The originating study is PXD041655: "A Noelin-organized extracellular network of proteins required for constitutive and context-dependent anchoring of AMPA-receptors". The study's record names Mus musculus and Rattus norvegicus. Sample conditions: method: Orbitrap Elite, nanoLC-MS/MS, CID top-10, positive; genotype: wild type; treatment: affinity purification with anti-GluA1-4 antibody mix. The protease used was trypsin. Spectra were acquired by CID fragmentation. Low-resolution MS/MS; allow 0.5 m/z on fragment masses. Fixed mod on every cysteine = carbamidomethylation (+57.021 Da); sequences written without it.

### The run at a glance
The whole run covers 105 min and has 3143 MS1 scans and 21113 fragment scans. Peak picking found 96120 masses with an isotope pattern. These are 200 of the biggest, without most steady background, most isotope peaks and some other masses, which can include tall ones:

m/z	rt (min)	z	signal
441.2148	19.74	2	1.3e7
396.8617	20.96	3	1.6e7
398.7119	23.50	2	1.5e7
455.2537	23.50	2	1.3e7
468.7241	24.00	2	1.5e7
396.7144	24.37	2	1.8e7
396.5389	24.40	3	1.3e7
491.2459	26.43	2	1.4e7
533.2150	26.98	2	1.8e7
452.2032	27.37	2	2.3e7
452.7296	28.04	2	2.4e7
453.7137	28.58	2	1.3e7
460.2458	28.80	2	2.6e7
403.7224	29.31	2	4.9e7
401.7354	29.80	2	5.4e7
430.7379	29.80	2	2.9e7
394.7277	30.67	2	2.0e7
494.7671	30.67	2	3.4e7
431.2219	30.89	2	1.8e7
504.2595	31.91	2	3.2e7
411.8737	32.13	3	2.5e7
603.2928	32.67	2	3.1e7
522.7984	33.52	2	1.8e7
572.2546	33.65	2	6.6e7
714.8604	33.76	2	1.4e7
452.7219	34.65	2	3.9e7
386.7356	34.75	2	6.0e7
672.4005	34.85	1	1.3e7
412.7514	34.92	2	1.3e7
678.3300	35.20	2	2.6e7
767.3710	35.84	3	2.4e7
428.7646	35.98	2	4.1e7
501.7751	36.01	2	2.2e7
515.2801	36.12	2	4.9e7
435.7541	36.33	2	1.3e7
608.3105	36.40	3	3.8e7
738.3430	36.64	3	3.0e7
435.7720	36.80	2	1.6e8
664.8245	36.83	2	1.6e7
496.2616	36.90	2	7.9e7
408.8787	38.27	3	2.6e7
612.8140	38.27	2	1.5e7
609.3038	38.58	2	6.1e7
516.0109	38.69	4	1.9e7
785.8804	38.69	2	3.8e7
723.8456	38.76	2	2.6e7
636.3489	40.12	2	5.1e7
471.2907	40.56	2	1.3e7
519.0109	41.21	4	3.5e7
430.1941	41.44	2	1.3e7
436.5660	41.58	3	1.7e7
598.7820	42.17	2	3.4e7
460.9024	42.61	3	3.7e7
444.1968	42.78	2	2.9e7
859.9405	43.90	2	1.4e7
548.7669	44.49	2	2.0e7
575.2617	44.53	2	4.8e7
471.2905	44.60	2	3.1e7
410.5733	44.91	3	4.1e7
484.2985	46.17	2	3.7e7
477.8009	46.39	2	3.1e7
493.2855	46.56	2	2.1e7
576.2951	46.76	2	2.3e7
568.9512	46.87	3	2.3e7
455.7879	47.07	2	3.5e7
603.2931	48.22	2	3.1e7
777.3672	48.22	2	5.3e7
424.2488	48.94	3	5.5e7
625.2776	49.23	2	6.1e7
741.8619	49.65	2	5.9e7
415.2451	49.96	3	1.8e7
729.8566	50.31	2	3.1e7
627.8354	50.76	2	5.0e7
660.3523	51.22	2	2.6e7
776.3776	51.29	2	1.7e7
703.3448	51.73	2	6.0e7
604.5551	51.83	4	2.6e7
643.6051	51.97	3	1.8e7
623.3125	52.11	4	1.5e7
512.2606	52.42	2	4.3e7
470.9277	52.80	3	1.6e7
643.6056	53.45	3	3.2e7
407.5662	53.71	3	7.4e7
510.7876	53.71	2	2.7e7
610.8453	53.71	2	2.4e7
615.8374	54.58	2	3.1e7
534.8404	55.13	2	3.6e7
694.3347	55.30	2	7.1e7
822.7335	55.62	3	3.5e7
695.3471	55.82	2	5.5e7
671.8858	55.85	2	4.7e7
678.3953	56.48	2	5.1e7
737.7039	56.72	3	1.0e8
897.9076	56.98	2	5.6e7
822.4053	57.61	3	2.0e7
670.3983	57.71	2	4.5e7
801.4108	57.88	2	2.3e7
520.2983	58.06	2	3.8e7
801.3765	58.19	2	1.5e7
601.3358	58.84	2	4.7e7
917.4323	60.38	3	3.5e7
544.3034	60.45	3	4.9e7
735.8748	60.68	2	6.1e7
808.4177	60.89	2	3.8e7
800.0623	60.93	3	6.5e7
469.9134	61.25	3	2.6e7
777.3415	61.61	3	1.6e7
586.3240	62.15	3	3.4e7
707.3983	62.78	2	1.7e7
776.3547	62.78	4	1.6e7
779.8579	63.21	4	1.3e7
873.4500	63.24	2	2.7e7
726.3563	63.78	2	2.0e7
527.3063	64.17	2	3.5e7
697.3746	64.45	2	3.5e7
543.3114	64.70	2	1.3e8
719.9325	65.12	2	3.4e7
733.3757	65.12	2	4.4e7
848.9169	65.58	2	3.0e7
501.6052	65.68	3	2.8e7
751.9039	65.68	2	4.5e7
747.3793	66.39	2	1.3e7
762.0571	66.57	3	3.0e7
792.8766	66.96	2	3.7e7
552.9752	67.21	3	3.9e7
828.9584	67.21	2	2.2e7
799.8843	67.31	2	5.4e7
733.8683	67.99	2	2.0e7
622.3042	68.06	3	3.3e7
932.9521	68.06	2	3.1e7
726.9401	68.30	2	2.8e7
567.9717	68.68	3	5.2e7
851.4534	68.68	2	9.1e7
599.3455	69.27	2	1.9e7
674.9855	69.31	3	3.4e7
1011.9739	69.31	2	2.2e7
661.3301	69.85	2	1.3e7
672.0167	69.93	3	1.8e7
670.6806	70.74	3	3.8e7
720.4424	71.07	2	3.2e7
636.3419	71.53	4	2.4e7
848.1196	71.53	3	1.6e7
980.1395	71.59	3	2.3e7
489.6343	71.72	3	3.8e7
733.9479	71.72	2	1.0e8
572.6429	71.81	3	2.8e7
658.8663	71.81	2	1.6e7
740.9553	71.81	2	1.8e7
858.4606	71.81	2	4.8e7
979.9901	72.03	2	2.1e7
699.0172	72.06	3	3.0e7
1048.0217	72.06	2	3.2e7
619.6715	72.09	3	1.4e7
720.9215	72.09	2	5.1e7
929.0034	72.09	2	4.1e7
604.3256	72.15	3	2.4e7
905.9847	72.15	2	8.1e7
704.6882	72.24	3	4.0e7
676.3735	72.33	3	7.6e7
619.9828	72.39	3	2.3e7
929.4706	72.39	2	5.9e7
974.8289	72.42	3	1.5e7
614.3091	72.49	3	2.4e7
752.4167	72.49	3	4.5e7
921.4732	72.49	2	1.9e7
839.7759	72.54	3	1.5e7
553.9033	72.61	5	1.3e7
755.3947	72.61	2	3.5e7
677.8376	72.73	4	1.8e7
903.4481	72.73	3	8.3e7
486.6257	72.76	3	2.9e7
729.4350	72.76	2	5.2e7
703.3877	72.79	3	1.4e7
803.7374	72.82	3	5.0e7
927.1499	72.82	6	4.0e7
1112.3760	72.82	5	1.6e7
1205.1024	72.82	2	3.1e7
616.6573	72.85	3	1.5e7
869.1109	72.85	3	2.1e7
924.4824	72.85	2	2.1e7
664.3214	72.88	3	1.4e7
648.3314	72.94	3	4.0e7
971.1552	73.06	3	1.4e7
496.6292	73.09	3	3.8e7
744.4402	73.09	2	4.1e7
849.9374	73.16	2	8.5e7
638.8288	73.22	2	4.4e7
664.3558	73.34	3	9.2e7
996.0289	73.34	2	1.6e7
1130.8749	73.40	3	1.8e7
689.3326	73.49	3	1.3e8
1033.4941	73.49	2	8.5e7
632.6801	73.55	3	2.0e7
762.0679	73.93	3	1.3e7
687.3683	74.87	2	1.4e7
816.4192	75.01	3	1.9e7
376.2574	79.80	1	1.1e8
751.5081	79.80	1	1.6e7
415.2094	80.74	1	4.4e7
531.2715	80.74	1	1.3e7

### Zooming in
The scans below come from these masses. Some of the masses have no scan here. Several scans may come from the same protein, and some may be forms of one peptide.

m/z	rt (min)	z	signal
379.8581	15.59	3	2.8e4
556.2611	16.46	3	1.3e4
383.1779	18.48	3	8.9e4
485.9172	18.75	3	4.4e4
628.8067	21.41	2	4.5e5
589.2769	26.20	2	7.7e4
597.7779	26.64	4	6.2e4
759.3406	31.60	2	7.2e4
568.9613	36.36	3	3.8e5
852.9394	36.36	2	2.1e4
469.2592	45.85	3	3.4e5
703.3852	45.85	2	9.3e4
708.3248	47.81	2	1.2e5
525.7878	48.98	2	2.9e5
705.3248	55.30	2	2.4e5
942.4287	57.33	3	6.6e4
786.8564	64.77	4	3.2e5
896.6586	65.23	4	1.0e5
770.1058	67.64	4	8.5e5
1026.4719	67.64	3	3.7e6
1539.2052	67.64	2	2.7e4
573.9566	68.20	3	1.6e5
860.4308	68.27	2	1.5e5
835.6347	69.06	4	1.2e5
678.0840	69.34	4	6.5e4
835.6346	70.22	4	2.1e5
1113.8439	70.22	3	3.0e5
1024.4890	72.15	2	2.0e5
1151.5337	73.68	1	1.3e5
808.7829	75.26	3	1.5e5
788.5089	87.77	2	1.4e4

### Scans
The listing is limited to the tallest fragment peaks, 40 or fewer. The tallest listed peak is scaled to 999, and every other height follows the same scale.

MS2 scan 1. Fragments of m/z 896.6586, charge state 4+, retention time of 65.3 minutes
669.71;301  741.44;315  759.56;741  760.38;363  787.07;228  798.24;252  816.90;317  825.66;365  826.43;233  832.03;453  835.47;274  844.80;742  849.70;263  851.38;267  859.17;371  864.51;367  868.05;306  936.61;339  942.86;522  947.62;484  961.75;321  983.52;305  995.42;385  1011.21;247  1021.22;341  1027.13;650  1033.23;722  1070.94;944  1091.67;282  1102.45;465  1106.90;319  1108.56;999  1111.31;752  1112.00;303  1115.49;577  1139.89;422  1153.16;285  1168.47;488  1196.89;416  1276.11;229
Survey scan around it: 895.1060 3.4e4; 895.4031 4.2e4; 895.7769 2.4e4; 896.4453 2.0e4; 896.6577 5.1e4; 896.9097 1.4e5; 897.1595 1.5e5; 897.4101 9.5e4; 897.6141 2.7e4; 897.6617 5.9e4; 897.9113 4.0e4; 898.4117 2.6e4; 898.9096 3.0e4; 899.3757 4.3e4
Candidate sequences: no peptide assigned

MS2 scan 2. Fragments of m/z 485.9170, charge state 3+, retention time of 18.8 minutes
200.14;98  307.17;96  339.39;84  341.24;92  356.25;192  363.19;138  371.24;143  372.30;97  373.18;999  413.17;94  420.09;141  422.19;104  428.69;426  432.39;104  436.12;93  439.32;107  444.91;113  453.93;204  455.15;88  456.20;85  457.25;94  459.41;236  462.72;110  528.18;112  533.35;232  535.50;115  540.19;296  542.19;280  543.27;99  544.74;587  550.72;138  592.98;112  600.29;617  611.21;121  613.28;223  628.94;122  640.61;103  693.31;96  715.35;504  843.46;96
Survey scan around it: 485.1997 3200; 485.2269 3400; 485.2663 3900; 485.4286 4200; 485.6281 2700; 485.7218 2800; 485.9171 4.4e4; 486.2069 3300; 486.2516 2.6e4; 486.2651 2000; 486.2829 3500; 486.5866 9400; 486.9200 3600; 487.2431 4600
Candidate sequences:
#1 AKGVEQQDGAVPEK - 0.99
Explained peaks:
b2 200.14
b6++ 307.17
b4 356.25
b7++ 371.24
y3 373.18
y8++ 422.19
b8++ 428.69
b9++ or a5 457.25
b11-H2O++ 533.35
y5 543.27
y10++ 550.72
y6 600.29
b6 613.28
y12++ 628.94
y13++ 693.31
y7 715.35
y8 843.46

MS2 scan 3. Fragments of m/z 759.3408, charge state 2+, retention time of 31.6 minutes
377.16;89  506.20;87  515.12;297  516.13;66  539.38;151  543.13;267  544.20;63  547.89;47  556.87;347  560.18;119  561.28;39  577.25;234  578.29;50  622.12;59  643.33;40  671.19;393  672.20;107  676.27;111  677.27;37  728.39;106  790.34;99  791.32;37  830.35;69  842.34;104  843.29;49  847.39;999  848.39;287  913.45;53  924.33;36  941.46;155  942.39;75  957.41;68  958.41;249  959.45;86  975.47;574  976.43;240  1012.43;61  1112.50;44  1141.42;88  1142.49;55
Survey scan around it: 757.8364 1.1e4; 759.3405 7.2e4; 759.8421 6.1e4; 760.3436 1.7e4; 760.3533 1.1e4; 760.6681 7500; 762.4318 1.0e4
Candidate sequences:
#1 Q(-17.03)YMHQGNVAETTR - 0.75
Explained peaks:
y3 377.16
y4 506.20
a4 515.12
b4 543.13
b4 isotope 544.20
y10-H2O++ 547.89
y10++ 556.87
y5-NH3 560.18
y5-NH3 isotope 561.28
y5 577.25
y5 isotope 578.29
a5 643.33
b5 671.19
b5 isotope 672.20
y6 676.27
y6 isotope 677.27
y7 790.34
y7 isotope 791.32
y8-NH3 830.35
b7 842.34
b7 isotope 843.29
y8 847.39
y8 isotope 848.39
b8-NH3 924.33
b8 941.46
b8 isotope 942.39
y9-H2O 957.41
y9-NH3 958.41
y9-NH3 isotope 959.45
y9 975.47
y9 isotope 976.43
b9 1012.43
y10 1112.50
b10 1141.42
b10 isotope 1142.49

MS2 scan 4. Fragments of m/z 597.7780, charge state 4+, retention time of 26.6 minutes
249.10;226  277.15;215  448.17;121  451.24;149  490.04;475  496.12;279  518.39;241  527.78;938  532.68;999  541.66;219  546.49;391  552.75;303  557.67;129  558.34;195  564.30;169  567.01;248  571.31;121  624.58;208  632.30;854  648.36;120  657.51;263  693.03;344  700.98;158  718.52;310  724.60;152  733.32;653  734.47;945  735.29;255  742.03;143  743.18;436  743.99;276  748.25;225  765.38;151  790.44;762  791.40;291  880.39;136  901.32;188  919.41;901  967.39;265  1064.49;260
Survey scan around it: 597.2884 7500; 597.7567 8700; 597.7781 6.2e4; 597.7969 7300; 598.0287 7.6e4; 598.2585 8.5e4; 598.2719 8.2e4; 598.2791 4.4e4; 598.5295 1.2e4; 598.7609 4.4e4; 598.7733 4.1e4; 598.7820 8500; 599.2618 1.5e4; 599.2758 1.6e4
Candidate sequences:
#1 MHSHPSASNNSYATLGQSQTAAK - 0.90
Explained peaks:
b14+++ 496.12
y5 518.39
b10++ 532.68
b16+++ 552.75
b11-H2O++ 567.01
b18+++ 624.58
b12-H2O++ 648.36
b12++ 657.51
b13++ 693.03
b20+++ 700.98
b21+++ 724.60
y7 733.32
b14-H2O++ 734.47
b14++ 743.18
b7 748.25
y8 790.44
y8 isotope 791.40

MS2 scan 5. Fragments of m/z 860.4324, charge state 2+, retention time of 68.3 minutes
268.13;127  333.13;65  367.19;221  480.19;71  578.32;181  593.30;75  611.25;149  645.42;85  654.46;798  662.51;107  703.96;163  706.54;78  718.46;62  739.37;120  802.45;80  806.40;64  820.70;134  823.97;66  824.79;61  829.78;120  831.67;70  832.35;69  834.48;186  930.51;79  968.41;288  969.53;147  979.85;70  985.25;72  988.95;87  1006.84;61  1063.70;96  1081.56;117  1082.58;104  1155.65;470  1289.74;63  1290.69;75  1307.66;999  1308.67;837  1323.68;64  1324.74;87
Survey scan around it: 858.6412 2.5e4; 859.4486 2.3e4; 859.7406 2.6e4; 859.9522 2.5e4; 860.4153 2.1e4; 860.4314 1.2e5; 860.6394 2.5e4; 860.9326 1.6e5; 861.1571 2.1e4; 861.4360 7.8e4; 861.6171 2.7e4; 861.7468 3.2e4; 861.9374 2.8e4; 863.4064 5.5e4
Candidate sequences:
#1 ALT(+27.99)VPELTQQMFDAK - 0.50
#2 (+27.99)-ALTVPELTQQMFDAK - 0.35
These differ only in where the modification sits.
Explained peaks under the best match:
y3 333.13
y4 480.19
y5-H2O 593.30
y5 611.25
y11-H2O++ 645.42
y11++ 654.46
y12++ 703.96
y6 739.37
y8 968.41
y8 isotope 969.53
y9 1081.56
y11-H2O 1289.74
y11-NH3 1290.69
y11 1307.66
y11 isotope 1308.67

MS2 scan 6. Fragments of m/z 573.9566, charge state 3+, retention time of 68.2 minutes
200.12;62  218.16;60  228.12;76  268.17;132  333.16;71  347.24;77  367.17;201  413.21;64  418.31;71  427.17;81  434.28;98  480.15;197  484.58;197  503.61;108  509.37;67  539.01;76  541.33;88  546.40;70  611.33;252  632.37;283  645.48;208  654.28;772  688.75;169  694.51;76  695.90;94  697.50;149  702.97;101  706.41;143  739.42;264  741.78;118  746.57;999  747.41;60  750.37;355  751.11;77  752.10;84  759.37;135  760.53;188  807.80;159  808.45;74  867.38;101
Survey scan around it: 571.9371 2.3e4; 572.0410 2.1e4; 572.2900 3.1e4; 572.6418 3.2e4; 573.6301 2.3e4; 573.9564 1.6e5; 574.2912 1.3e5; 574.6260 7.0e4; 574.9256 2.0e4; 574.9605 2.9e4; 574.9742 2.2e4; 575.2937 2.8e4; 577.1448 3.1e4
Candidate sequences:
#1 ALT(+27.99)VPELTQQMFDAK - 0.40
#2 (+27.99)-ALTVPELTQQMFDAK - 0.40
These differ only in where the modification sits.
Explained peaks under the best match:
y2-H2O 200.12
y2 218.16
y3 333.16
b4 413.21
b8-H2O++ 418.31
b8++ 427.17
y7++ 434.28
y4 480.15
y8++ 484.58
y9++ 541.33
b10-H2O++ 546.40
y5 611.33
y11-H2O++ 645.48
y11++ 654.28
b12++ 694.51
y6 739.42
b13++ 752.10
y13-H2O++ 759.37
y7 867.38

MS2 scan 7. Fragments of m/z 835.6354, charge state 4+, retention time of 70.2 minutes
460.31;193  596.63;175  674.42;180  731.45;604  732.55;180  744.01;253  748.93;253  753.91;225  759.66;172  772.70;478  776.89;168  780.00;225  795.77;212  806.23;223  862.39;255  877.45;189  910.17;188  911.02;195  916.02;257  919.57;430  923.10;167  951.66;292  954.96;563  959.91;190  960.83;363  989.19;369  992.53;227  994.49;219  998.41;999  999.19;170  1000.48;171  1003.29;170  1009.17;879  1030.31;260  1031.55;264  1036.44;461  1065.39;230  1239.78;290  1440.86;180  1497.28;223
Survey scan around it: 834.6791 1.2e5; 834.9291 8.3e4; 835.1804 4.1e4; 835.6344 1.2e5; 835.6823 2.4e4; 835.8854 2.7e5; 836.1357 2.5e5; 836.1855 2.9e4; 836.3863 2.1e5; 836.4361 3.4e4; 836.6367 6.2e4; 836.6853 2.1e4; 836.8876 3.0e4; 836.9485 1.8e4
Candidate sequences:
#1 EAES(+27.99)CDCLQGFQLTHSLGGGTGSGMGTLLISK - 0.10
#2 EAESCDCLQGFQLTHS(+27.99)LGGGTGSGMGTLLISK - 0.10
#3 EAESCDCLQGFQLTHSLGGGTGS(+27.99)GMGTLLISK - 0.05
#4 EAESCDCLQGFQLT(+27.99)HSLGGGTGSGMGTLLISK - 0.05
These differ only in where the modification sits.
Explained peaks under the best match:
y4 460.31
y6 674.42
y7 731.45
y7 isotope 732.55
y8 862.39
y9 919.57
b17++ 1003.29
b18++ 1031.55
b24++ 1239.78
b28++ 1440.86
b29++ 1497.28

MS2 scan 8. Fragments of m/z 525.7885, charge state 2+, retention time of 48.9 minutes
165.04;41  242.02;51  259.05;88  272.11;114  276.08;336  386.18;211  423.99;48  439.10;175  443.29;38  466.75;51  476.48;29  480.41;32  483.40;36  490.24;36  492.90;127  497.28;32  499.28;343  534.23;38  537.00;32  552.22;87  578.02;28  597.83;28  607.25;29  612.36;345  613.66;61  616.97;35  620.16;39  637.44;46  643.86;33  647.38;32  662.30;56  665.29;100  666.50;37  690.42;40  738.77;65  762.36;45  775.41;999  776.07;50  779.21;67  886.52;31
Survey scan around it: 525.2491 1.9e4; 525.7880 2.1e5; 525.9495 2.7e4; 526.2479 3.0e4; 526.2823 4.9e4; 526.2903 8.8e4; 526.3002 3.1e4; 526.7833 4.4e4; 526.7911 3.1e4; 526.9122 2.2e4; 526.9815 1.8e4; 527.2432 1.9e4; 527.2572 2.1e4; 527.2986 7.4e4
Candidate sequences:
#1 FQYLLNPR - 0.98
Explained peaks:
b2-NH3 259.05
y2 272.11
b2 276.08
y3 386.18
b3 439.10
y4 499.28
b4-H2O 534.23
b4 552.22
y5 612.36
b5-H2O 647.38
b5 665.29
b6-NH3 762.36
y6 775.41
b6 779.21
y7-NH3 886.52

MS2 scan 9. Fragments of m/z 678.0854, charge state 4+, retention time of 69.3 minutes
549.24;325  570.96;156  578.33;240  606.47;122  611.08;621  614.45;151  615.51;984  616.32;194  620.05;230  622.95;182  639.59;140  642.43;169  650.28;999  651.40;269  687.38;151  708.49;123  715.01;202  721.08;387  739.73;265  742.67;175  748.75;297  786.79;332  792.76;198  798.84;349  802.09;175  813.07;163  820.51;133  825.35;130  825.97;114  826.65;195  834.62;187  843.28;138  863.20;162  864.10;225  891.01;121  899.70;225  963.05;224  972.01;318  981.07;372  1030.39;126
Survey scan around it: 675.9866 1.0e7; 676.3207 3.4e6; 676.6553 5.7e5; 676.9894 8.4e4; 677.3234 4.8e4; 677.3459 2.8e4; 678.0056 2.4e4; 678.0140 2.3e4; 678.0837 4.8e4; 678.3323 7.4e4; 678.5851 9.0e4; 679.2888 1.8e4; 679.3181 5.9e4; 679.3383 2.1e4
Candidate sequences:
#1 LTTPTYGDLN(+0.98)HLVSATMSGVTTCLR - 0.40
Explained peaks:
y4 549.24
y12++ 642.43
y5 650.28
y5 isotope 651.40
y22+++ 798.84
b19-H2O++ 972.01
b19++ 981.07

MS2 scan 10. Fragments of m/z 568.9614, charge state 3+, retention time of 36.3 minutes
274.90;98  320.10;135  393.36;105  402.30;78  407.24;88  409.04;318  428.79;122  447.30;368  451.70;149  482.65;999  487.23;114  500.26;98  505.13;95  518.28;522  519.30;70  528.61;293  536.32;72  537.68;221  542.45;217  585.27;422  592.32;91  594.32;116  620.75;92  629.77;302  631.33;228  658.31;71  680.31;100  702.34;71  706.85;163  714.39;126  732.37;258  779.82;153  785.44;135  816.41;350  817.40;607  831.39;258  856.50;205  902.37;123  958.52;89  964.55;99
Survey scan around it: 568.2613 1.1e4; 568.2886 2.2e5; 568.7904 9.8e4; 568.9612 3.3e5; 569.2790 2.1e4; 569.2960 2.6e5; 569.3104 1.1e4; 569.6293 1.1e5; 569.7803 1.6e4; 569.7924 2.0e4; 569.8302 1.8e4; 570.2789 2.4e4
Candidate sequences:
#1 KGSEQDSVAATLATAQK - 0.99
Explained peaks:
y8-H2O++ 393.36
b8-H2O++ 407.24
y9-H2O++ 428.79
y4 447.30
b9++ 451.70
b10++ or y10++ 487.23
y5-H2O 500.26
y5 518.28
y5 isotope 519.30
b11++ 537.68
b12-H2O++ 585.27
b12++ 594.32
b13++ 629.77
y6 631.33
b14++ 680.31
b15-H2O++ 706.85
y7-H2O or b7-H2O 714.39
y7 732.37
b16++ or y16-H2O++ 779.82
y8-H2O 785.44
b8 831.39
y9-H2O 856.50
b9 902.37

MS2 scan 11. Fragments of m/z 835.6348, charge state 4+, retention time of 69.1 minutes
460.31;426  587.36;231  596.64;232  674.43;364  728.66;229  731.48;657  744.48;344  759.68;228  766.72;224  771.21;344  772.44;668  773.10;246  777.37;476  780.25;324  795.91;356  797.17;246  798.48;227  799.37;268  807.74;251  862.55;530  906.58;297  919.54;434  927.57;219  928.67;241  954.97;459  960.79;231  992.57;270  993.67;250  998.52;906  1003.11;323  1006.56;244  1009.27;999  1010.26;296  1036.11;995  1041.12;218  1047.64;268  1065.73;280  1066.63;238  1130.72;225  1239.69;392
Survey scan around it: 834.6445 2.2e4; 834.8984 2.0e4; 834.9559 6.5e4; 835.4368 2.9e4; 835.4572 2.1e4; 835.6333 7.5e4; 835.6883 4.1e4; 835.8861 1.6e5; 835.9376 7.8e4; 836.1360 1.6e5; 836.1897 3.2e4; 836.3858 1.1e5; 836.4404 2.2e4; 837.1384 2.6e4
Candidate sequences: not identified

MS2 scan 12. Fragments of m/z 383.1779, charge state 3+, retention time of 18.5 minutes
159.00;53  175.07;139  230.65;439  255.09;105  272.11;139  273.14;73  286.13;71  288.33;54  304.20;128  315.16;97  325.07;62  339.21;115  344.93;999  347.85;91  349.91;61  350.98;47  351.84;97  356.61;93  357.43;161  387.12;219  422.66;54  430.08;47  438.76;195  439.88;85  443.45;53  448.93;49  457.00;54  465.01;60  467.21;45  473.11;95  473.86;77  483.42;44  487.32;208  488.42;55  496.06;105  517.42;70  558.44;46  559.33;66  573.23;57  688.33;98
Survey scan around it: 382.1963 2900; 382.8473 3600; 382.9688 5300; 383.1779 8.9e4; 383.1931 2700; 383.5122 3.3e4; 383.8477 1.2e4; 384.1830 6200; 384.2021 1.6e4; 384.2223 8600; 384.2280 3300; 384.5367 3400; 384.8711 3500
Candidate sequences:
#1 DRDWDRER - 0.99
Explained peaks:
W immonium 159.00
y1 175.07
y3++ 230.65
b2-NH3 255.09
b2 272.11
y2-H2O 286.13
y4++ 288.33
y2 304.20
b5++ or y7+++ 344.93
b3 387.12
b6++ 422.66
y6++ 438.76
b7++ 487.32
b4 573.23
b5 688.33

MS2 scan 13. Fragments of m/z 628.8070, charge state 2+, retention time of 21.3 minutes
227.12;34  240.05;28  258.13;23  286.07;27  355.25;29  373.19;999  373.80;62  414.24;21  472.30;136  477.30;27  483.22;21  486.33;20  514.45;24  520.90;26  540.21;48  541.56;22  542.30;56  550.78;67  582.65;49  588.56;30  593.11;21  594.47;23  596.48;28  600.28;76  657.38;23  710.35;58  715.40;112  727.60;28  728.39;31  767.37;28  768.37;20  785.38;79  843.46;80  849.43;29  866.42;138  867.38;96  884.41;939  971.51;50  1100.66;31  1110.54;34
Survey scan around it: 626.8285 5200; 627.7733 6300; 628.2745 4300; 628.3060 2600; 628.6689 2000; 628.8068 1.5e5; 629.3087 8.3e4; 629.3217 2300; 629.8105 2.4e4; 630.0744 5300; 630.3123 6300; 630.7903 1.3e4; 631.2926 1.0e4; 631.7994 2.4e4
Compared with scan 2, the neutral mass is about 199.13 Da lighter. The peaks in common include scan 2's y3, y7, y8 and y10++. Moved by the same mass: scan 2's b6 to 414.24 (b4 here).
Candidate sequences:
#1 GVEQQDGAVPEK - 0.99
Explained peaks:
b3 286.07
y3-H2O 355.25
y3 373.19
b4 414.24
y4 472.30
y9++ 486.33
b5 542.30
y10++ 550.78
b6 657.38
y7 715.40
b8-H2O 767.37
b8 785.38
y8 843.46
b9-H2O 866.42
b9 884.41
y9 971.51
y10 1100.66
b11 1110.54

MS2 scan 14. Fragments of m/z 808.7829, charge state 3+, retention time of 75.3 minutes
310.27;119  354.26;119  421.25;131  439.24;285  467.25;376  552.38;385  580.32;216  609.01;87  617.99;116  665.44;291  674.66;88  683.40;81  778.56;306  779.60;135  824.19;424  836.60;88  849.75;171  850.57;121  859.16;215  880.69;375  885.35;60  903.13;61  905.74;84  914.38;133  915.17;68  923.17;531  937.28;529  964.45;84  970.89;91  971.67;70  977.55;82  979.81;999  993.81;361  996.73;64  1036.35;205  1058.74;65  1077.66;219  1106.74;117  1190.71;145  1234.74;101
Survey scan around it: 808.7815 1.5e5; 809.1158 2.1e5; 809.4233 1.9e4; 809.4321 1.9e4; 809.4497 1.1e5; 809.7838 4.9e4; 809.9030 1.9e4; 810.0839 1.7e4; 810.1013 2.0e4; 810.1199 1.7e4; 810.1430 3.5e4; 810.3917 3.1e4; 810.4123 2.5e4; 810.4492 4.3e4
Candidate sequences:
#1 (-17.03)-QLEILQQQLLQEQALLLEYK - 0.99
Explained peaks:
y2 310.27
b3 354.26
y3-H2O 421.25
y3 439.24
b4 467.25
y4 552.38
b5 580.32
y10-H2O++ 609.01
y10++ 617.99
y5 665.44
y11++ 674.66
y6 778.56
y6 isotope 779.60
b14++ 824.19
b7 836.60
y14++ 859.16
b15++ 880.69
y15++ 923.17
b16++ 937.28
b8 964.45
y8 977.55
y16++ 979.81
b17++ 993.81
y17++ 1036.35
b9 1077.66
y9 1106.74
b10 1190.71
y10 1234.74

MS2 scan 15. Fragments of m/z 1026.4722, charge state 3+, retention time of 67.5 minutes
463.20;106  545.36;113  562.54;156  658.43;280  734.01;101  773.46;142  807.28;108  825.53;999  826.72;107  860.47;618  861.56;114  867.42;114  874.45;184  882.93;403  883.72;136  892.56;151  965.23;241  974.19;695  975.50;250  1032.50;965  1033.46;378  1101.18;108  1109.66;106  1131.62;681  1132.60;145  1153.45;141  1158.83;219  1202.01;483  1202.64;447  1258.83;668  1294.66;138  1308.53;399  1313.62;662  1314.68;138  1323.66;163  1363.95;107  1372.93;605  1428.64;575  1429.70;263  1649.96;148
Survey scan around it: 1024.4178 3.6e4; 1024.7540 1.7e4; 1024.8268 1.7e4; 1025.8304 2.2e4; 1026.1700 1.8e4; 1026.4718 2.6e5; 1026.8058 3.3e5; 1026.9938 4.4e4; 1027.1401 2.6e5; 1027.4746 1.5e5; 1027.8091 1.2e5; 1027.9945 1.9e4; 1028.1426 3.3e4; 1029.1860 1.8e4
Candidate sequences:
#1 FWEVISDEHGIDPSGNYVGDSDLQLER - 0.99
Explained peaks:
b3 463.20
y4 545.36
y5 658.43
y6 773.46
b14++ 807.28
y15++ 825.53
y7 860.47
y7 isotope 861.56
y16++ 882.93
b16++ 892.56
b17-H2O++ 965.23
b17++ 974.19
y8 975.50
y9 1032.50
y9 isotope 1033.46
y20++ 1101.18
b20++ 1109.66
y10 1131.62
y10 isotope 1132.60
b21++ 1153.45
y21++ 1158.83
y22++ 1202.01
y23++ 1258.83
y11 1294.66
y24++ 1308.53
b11 1313.62
b11 isotope 1314.68
y25++ 1372.93
b12 1428.64
b12 isotope 1429.70

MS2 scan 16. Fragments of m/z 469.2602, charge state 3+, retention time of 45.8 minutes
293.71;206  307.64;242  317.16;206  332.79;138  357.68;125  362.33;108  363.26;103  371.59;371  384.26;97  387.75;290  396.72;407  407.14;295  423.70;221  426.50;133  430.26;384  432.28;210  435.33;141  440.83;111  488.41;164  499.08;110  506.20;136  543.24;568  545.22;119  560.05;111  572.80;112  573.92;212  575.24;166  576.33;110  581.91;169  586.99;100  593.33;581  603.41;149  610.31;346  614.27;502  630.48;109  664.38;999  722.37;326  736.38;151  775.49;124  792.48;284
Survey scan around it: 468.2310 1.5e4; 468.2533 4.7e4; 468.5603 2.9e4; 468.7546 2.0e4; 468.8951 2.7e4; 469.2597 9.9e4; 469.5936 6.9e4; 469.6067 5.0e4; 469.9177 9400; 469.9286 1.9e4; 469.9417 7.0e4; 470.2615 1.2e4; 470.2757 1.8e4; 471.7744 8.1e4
Candidate sequences:
#1 DKGEIAQAYIGLK - 0.99
Explained peaks:
b6++ 307.64
y3 317.16
y6++ 332.79
b7++ 371.59
y7++ 396.72
b8++ 407.14
y4 430.26
y8++ 432.28
b5 543.24
b10++ 545.22
b11++ 573.92
y11++ 581.91
y5 593.33
b6 614.27
b12++ 630.48
y6 664.38
y7 792.48

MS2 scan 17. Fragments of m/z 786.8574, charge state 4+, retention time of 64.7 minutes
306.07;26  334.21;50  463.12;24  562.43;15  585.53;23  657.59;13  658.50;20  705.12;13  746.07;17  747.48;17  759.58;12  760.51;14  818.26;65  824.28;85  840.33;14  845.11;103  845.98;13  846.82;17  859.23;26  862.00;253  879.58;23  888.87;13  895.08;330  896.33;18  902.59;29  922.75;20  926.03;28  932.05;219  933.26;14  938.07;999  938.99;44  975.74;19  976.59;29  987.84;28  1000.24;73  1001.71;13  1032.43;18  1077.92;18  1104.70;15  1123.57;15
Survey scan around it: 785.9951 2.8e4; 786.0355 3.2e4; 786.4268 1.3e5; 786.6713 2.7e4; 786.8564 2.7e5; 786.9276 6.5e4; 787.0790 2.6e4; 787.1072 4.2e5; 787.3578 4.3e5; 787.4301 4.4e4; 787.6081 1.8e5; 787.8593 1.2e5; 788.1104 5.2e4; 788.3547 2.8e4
Candidate sequences:
#1 FWEVIS(+27.99)DEHGIDPTGTYHGDSDLQLER - 0.60
#2 FWEVISDEHGIDPT(+27.99)GTYHGDSDLQLER - 0.05
#3 FWEVISDEHGIDPTGT(+27.99)YHGDSDLQLER - 0.05
These differ only in where the modification sits.
Explained peaks under the best match:
a2 306.07
b2 334.21
b3 463.12
y10++ 585.53
y5 658.50
y22+++ 824.28
y15++ 845.11
y23+++ 862.00
y24+++ 895.08
y16++ 902.59
y25-H2O+++ 932.05
y25+++ 938.07
y18++ 987.84

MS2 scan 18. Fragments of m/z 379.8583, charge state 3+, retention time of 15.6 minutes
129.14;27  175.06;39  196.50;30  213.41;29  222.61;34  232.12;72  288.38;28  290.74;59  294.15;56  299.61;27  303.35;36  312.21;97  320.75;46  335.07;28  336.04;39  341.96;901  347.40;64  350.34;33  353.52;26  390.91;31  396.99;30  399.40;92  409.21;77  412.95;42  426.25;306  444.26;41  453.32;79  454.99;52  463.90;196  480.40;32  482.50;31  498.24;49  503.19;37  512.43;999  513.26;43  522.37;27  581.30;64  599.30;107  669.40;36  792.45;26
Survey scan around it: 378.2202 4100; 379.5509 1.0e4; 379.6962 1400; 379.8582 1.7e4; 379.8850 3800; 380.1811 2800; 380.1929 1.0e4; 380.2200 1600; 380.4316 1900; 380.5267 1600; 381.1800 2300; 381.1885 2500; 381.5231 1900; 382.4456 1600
Candidate sequences:
#1 (-17.03)-QEKETLNHR - 0.99
Explained peaks:
y1 175.06
y2 312.21
y5++ 320.75
y3-NH3 409.21
y3 426.25
b4 498.24
b5-H2O 581.30
b5 599.30

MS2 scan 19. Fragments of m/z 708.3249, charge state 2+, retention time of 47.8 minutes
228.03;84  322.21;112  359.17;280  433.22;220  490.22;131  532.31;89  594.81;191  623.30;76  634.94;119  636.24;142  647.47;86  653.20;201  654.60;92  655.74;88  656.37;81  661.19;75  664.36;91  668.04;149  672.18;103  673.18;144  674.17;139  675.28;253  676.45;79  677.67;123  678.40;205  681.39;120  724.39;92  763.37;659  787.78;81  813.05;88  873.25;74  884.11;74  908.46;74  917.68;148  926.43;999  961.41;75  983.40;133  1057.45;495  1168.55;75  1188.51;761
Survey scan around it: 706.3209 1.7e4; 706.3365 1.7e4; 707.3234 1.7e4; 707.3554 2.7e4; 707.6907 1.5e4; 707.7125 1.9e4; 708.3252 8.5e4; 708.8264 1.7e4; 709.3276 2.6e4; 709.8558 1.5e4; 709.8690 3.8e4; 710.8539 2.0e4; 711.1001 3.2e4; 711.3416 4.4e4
Candidate sequences:
#1 NIMMYACVNATK - 0.99
Explained peaks:
b2 228.03
b3 359.17
y4 433.22
b4 490.22
y5 532.31
y10++ 594.81
b5-NH3 636.24
b5 653.20
y6-NH3 675.28
y6-NH3 isotope 676.45
b6 724.39
y7 763.37
y8-H2O 908.46
y8 926.43
b8 983.40
y9 1057.45
b10 1168.55
y10 1188.51

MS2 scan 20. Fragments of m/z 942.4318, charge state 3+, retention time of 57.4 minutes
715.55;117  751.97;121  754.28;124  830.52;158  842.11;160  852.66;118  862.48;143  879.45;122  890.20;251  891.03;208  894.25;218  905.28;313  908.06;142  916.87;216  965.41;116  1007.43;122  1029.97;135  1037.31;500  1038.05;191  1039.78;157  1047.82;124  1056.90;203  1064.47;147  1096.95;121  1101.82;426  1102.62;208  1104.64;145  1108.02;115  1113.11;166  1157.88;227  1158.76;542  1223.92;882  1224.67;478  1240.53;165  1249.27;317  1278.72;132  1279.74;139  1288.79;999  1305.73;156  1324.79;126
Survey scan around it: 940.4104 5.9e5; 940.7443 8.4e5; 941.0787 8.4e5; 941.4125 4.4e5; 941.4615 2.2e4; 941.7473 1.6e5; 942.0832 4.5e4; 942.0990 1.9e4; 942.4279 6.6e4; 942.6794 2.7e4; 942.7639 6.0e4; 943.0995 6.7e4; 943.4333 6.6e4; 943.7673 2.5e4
Candidate sequences: unidentified

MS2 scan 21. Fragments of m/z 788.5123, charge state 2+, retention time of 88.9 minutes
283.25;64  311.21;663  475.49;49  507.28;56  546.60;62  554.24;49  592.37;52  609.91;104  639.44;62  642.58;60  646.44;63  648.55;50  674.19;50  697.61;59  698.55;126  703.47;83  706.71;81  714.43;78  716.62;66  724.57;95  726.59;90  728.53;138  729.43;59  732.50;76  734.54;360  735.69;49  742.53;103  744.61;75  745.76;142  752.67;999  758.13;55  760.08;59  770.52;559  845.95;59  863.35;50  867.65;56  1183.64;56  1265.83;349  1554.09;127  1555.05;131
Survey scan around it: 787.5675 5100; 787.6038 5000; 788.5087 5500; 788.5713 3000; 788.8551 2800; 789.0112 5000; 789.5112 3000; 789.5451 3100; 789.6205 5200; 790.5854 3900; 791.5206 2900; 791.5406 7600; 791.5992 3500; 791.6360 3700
Candidate sequences: not identified

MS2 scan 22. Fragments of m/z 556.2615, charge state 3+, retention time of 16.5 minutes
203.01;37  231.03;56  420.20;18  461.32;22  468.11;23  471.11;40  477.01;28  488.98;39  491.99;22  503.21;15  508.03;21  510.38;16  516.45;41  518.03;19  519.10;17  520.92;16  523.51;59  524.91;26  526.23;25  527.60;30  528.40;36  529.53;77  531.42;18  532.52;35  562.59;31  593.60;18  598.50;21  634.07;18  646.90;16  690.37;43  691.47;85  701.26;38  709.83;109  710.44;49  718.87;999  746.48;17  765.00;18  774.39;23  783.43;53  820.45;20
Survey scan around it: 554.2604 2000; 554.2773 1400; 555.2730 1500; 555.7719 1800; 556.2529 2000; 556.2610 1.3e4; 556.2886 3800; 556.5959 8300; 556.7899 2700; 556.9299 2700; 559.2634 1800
Candidate sequences:
#1 TEGSKENTEENTSLK - 0.99
Explained peaks:
b2 231.03
y8++ 461.32
b9++ 488.98
y5 562.59
y12++ 690.37
y6 691.47
y13-H2O++ 709.83
y13++ 718.87
b7 746.48
y14++ 783.43
y7 820.45

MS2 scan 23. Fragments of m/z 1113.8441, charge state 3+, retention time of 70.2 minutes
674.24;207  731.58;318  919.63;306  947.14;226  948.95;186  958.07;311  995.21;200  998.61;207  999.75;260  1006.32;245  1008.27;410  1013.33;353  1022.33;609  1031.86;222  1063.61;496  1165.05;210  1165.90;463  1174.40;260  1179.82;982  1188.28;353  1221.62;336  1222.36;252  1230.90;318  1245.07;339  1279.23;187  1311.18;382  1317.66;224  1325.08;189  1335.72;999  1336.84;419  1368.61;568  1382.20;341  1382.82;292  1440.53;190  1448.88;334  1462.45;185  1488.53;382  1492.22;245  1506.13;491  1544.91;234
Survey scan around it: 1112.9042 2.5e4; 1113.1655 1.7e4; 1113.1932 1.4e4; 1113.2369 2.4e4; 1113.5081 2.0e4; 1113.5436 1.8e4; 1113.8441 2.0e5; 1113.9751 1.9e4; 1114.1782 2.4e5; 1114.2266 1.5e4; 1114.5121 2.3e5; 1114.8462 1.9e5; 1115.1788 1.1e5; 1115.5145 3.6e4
Candidate sequences:
#1 EAESCDCLQGFQLTHS(+27.99)LGGGTGSGMGTLLISK - 0.55
#2 EAESCDCLQGFQLT(+27.99)HSLGGGTGSGMGTLLISK - 0.30
These differ only in where the modification sits.
Explained peaks under the best match:
b6-H2O 674.24
y7 731.58
y9 919.63
y20++ 958.07
y21++ 1022.33
b18++ 1031.86
y11 1063.61
y24++ 1188.28
y13 1221.62
y25++ 1245.07
y15-H2O 1317.66
y15 1335.72
y15 isotope 1336.84
y27++ 1382.20
b28++ 1440.53
y16 1448.88
y28++ 1462.45
y29++ 1506.13
b30-H2O++ 1544.91

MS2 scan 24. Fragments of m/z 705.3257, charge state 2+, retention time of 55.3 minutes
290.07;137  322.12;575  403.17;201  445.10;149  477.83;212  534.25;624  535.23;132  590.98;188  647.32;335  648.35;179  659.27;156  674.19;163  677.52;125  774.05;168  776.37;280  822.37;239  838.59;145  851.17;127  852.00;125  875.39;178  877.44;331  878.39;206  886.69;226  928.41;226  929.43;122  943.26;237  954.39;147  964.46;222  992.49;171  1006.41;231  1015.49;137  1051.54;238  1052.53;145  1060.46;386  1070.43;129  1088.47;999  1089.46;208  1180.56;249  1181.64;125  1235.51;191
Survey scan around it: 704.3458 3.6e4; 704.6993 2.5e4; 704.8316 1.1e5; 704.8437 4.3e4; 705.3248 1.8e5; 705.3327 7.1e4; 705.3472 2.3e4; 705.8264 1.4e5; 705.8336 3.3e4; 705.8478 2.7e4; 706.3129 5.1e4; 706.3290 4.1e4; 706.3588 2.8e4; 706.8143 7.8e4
Candidate sequences:
#1 DIESSTEIMLDR as its M+1 isotope - 0.35
Explained peaks:
y2 290.07
y3 403.17
b4 445.10
y4 534.25
y4 isotope 535.23
y10++ 590.98
y5 647.32
y5 isotope 648.35
y6 776.37
b8 875.39
y7 877.44
y7 isotope 878.39
y8 964.46
b9 1006.41
y9 1051.54
y9 isotope 1052.53
y10 1180.56
y10 isotope 1181.64

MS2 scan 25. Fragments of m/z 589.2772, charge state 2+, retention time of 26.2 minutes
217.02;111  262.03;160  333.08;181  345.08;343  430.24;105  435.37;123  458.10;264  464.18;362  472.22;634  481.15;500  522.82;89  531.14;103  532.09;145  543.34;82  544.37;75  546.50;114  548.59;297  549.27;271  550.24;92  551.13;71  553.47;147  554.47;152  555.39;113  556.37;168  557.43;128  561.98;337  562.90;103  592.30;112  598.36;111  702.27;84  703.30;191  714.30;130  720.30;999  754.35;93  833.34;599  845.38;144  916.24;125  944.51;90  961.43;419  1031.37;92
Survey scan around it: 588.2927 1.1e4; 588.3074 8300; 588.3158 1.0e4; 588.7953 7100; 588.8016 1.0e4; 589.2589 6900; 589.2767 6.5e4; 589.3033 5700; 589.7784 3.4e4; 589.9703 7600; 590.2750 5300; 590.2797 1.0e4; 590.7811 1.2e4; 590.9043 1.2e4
Candidate sequences:
#1 SEQIQQMADK - 0.99
Explained peaks:
b2 217.02
y2 262.03
y3 333.08
b3 345.08
a4 430.24
b4 458.10
y4 464.18
y8-H2O++ 472.22
y8++ 481.15
y5 592.30
y6-H2O 702.27
y6-NH3 703.30
b6 714.30
y6 720.30
y7 833.34
b7 845.38
b8 916.24
y8 961.43
b9 1031.37

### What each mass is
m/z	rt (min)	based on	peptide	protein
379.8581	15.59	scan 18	(-17.03)-QEKETLNHR	Myo5a
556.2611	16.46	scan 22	TEGSKENTEENTSLK	Sphkap
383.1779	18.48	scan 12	DRDWDRER	Epb41l1
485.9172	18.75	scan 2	AKGVEQQDGAVPEK	Map1a
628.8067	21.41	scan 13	GVEQQDGAVPEK	Map1a
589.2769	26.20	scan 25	SEQIQQMADK	Cit
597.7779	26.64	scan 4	MHSHPSASNNSYATLGQSQTAAK	Shisa6
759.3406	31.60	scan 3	Q(-17.03)YMHQGNVAETTR (uncertain)	Cc2d1b, if the peptide is right
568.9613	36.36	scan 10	KGSEQDSVAATLATAQK	Cc2d1b
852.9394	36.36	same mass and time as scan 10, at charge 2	KGSEQDSVAATLATAQK	Cc2d1b
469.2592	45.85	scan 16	DKGEIAQAYIGLK	Myo5a
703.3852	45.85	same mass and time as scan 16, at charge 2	DKGEIAQAYIGLK	Myo5a
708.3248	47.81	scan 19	NIMMYACVNATK	Dmxl2
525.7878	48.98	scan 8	FQYLLNPR	Dgkb (or a close relative)
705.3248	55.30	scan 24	DIESSTEIMLDR as its M+1 isotope (only a guess)	Dgkb, if the peptide is right
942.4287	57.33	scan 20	no label	-
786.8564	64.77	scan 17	FWEVIS(+27.99)DEHGIDPTGTYHGDSDLQLER (uncertain)	Tubb4b (or a close relative), if the peptide is right
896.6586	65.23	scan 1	no label	-
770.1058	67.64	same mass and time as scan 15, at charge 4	FWEVISDEHGIDPSGNYVGDSDLQLER	Tubb3
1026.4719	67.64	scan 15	FWEVISDEHGIDPSGNYVGDSDLQLER	Tubb3
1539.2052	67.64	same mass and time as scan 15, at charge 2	FWEVISDEHGIDPSGNYVGDSDLQLER	Tubb3
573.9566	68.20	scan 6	ALT(+27.99)VPELTQQMFDAK (only a guess)	Tubb4b (or a close relative), if the peptide is right
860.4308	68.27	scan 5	ALT(+27.99)VPELTQQMFDAK (site uncertain)	Tubb4b (or a close relative)
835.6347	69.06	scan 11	no label	-
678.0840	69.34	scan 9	LTTPTYGDLN(+0.98)HLVSATMSGVTTCLR (only a guess)	Tubb4b (or a close relative), if the peptide is right
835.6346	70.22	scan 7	EAES(+27.99)CDCLQGFQLTHSLGGGTGSGMGTLLISK (only a guess)	Tubb4b (or a close relative), if the peptide is right
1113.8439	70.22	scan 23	EAESCDCLQGFQLTHS(+27.99)LGGGTGSGMGTLLISK (site uncertain)	Tubb4b (or a close relative)
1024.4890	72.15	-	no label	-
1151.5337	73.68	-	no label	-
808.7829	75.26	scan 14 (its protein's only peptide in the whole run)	(-17.03)-QLEILQQQLLQEQALLLEYK	Mink1 (rests on one peptide)
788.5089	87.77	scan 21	no label	-

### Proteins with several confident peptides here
- Scans 2 and 13: 2 peptides of Microtubule-associated protein 1A (Map1a, Q9QYR6). These scans cover residues 1584-1597 of its 2776 residues.
- Scans 5 and 23: 2 peptides of Tubulin beta-4B chain (Tubb4b, P68372). These scans cover residues 123-154 and 283-297 of its 445 residues. Each could also come from a close relative. Scans 6, 7, 9 and 17 may belong here too.
- Scans 16 and 18: 2 peptides of Unconventional myosin-Va (Myo5a, Q99104). These scans cover residues 1036-1044 and 1304-1316 of its 1853 residues.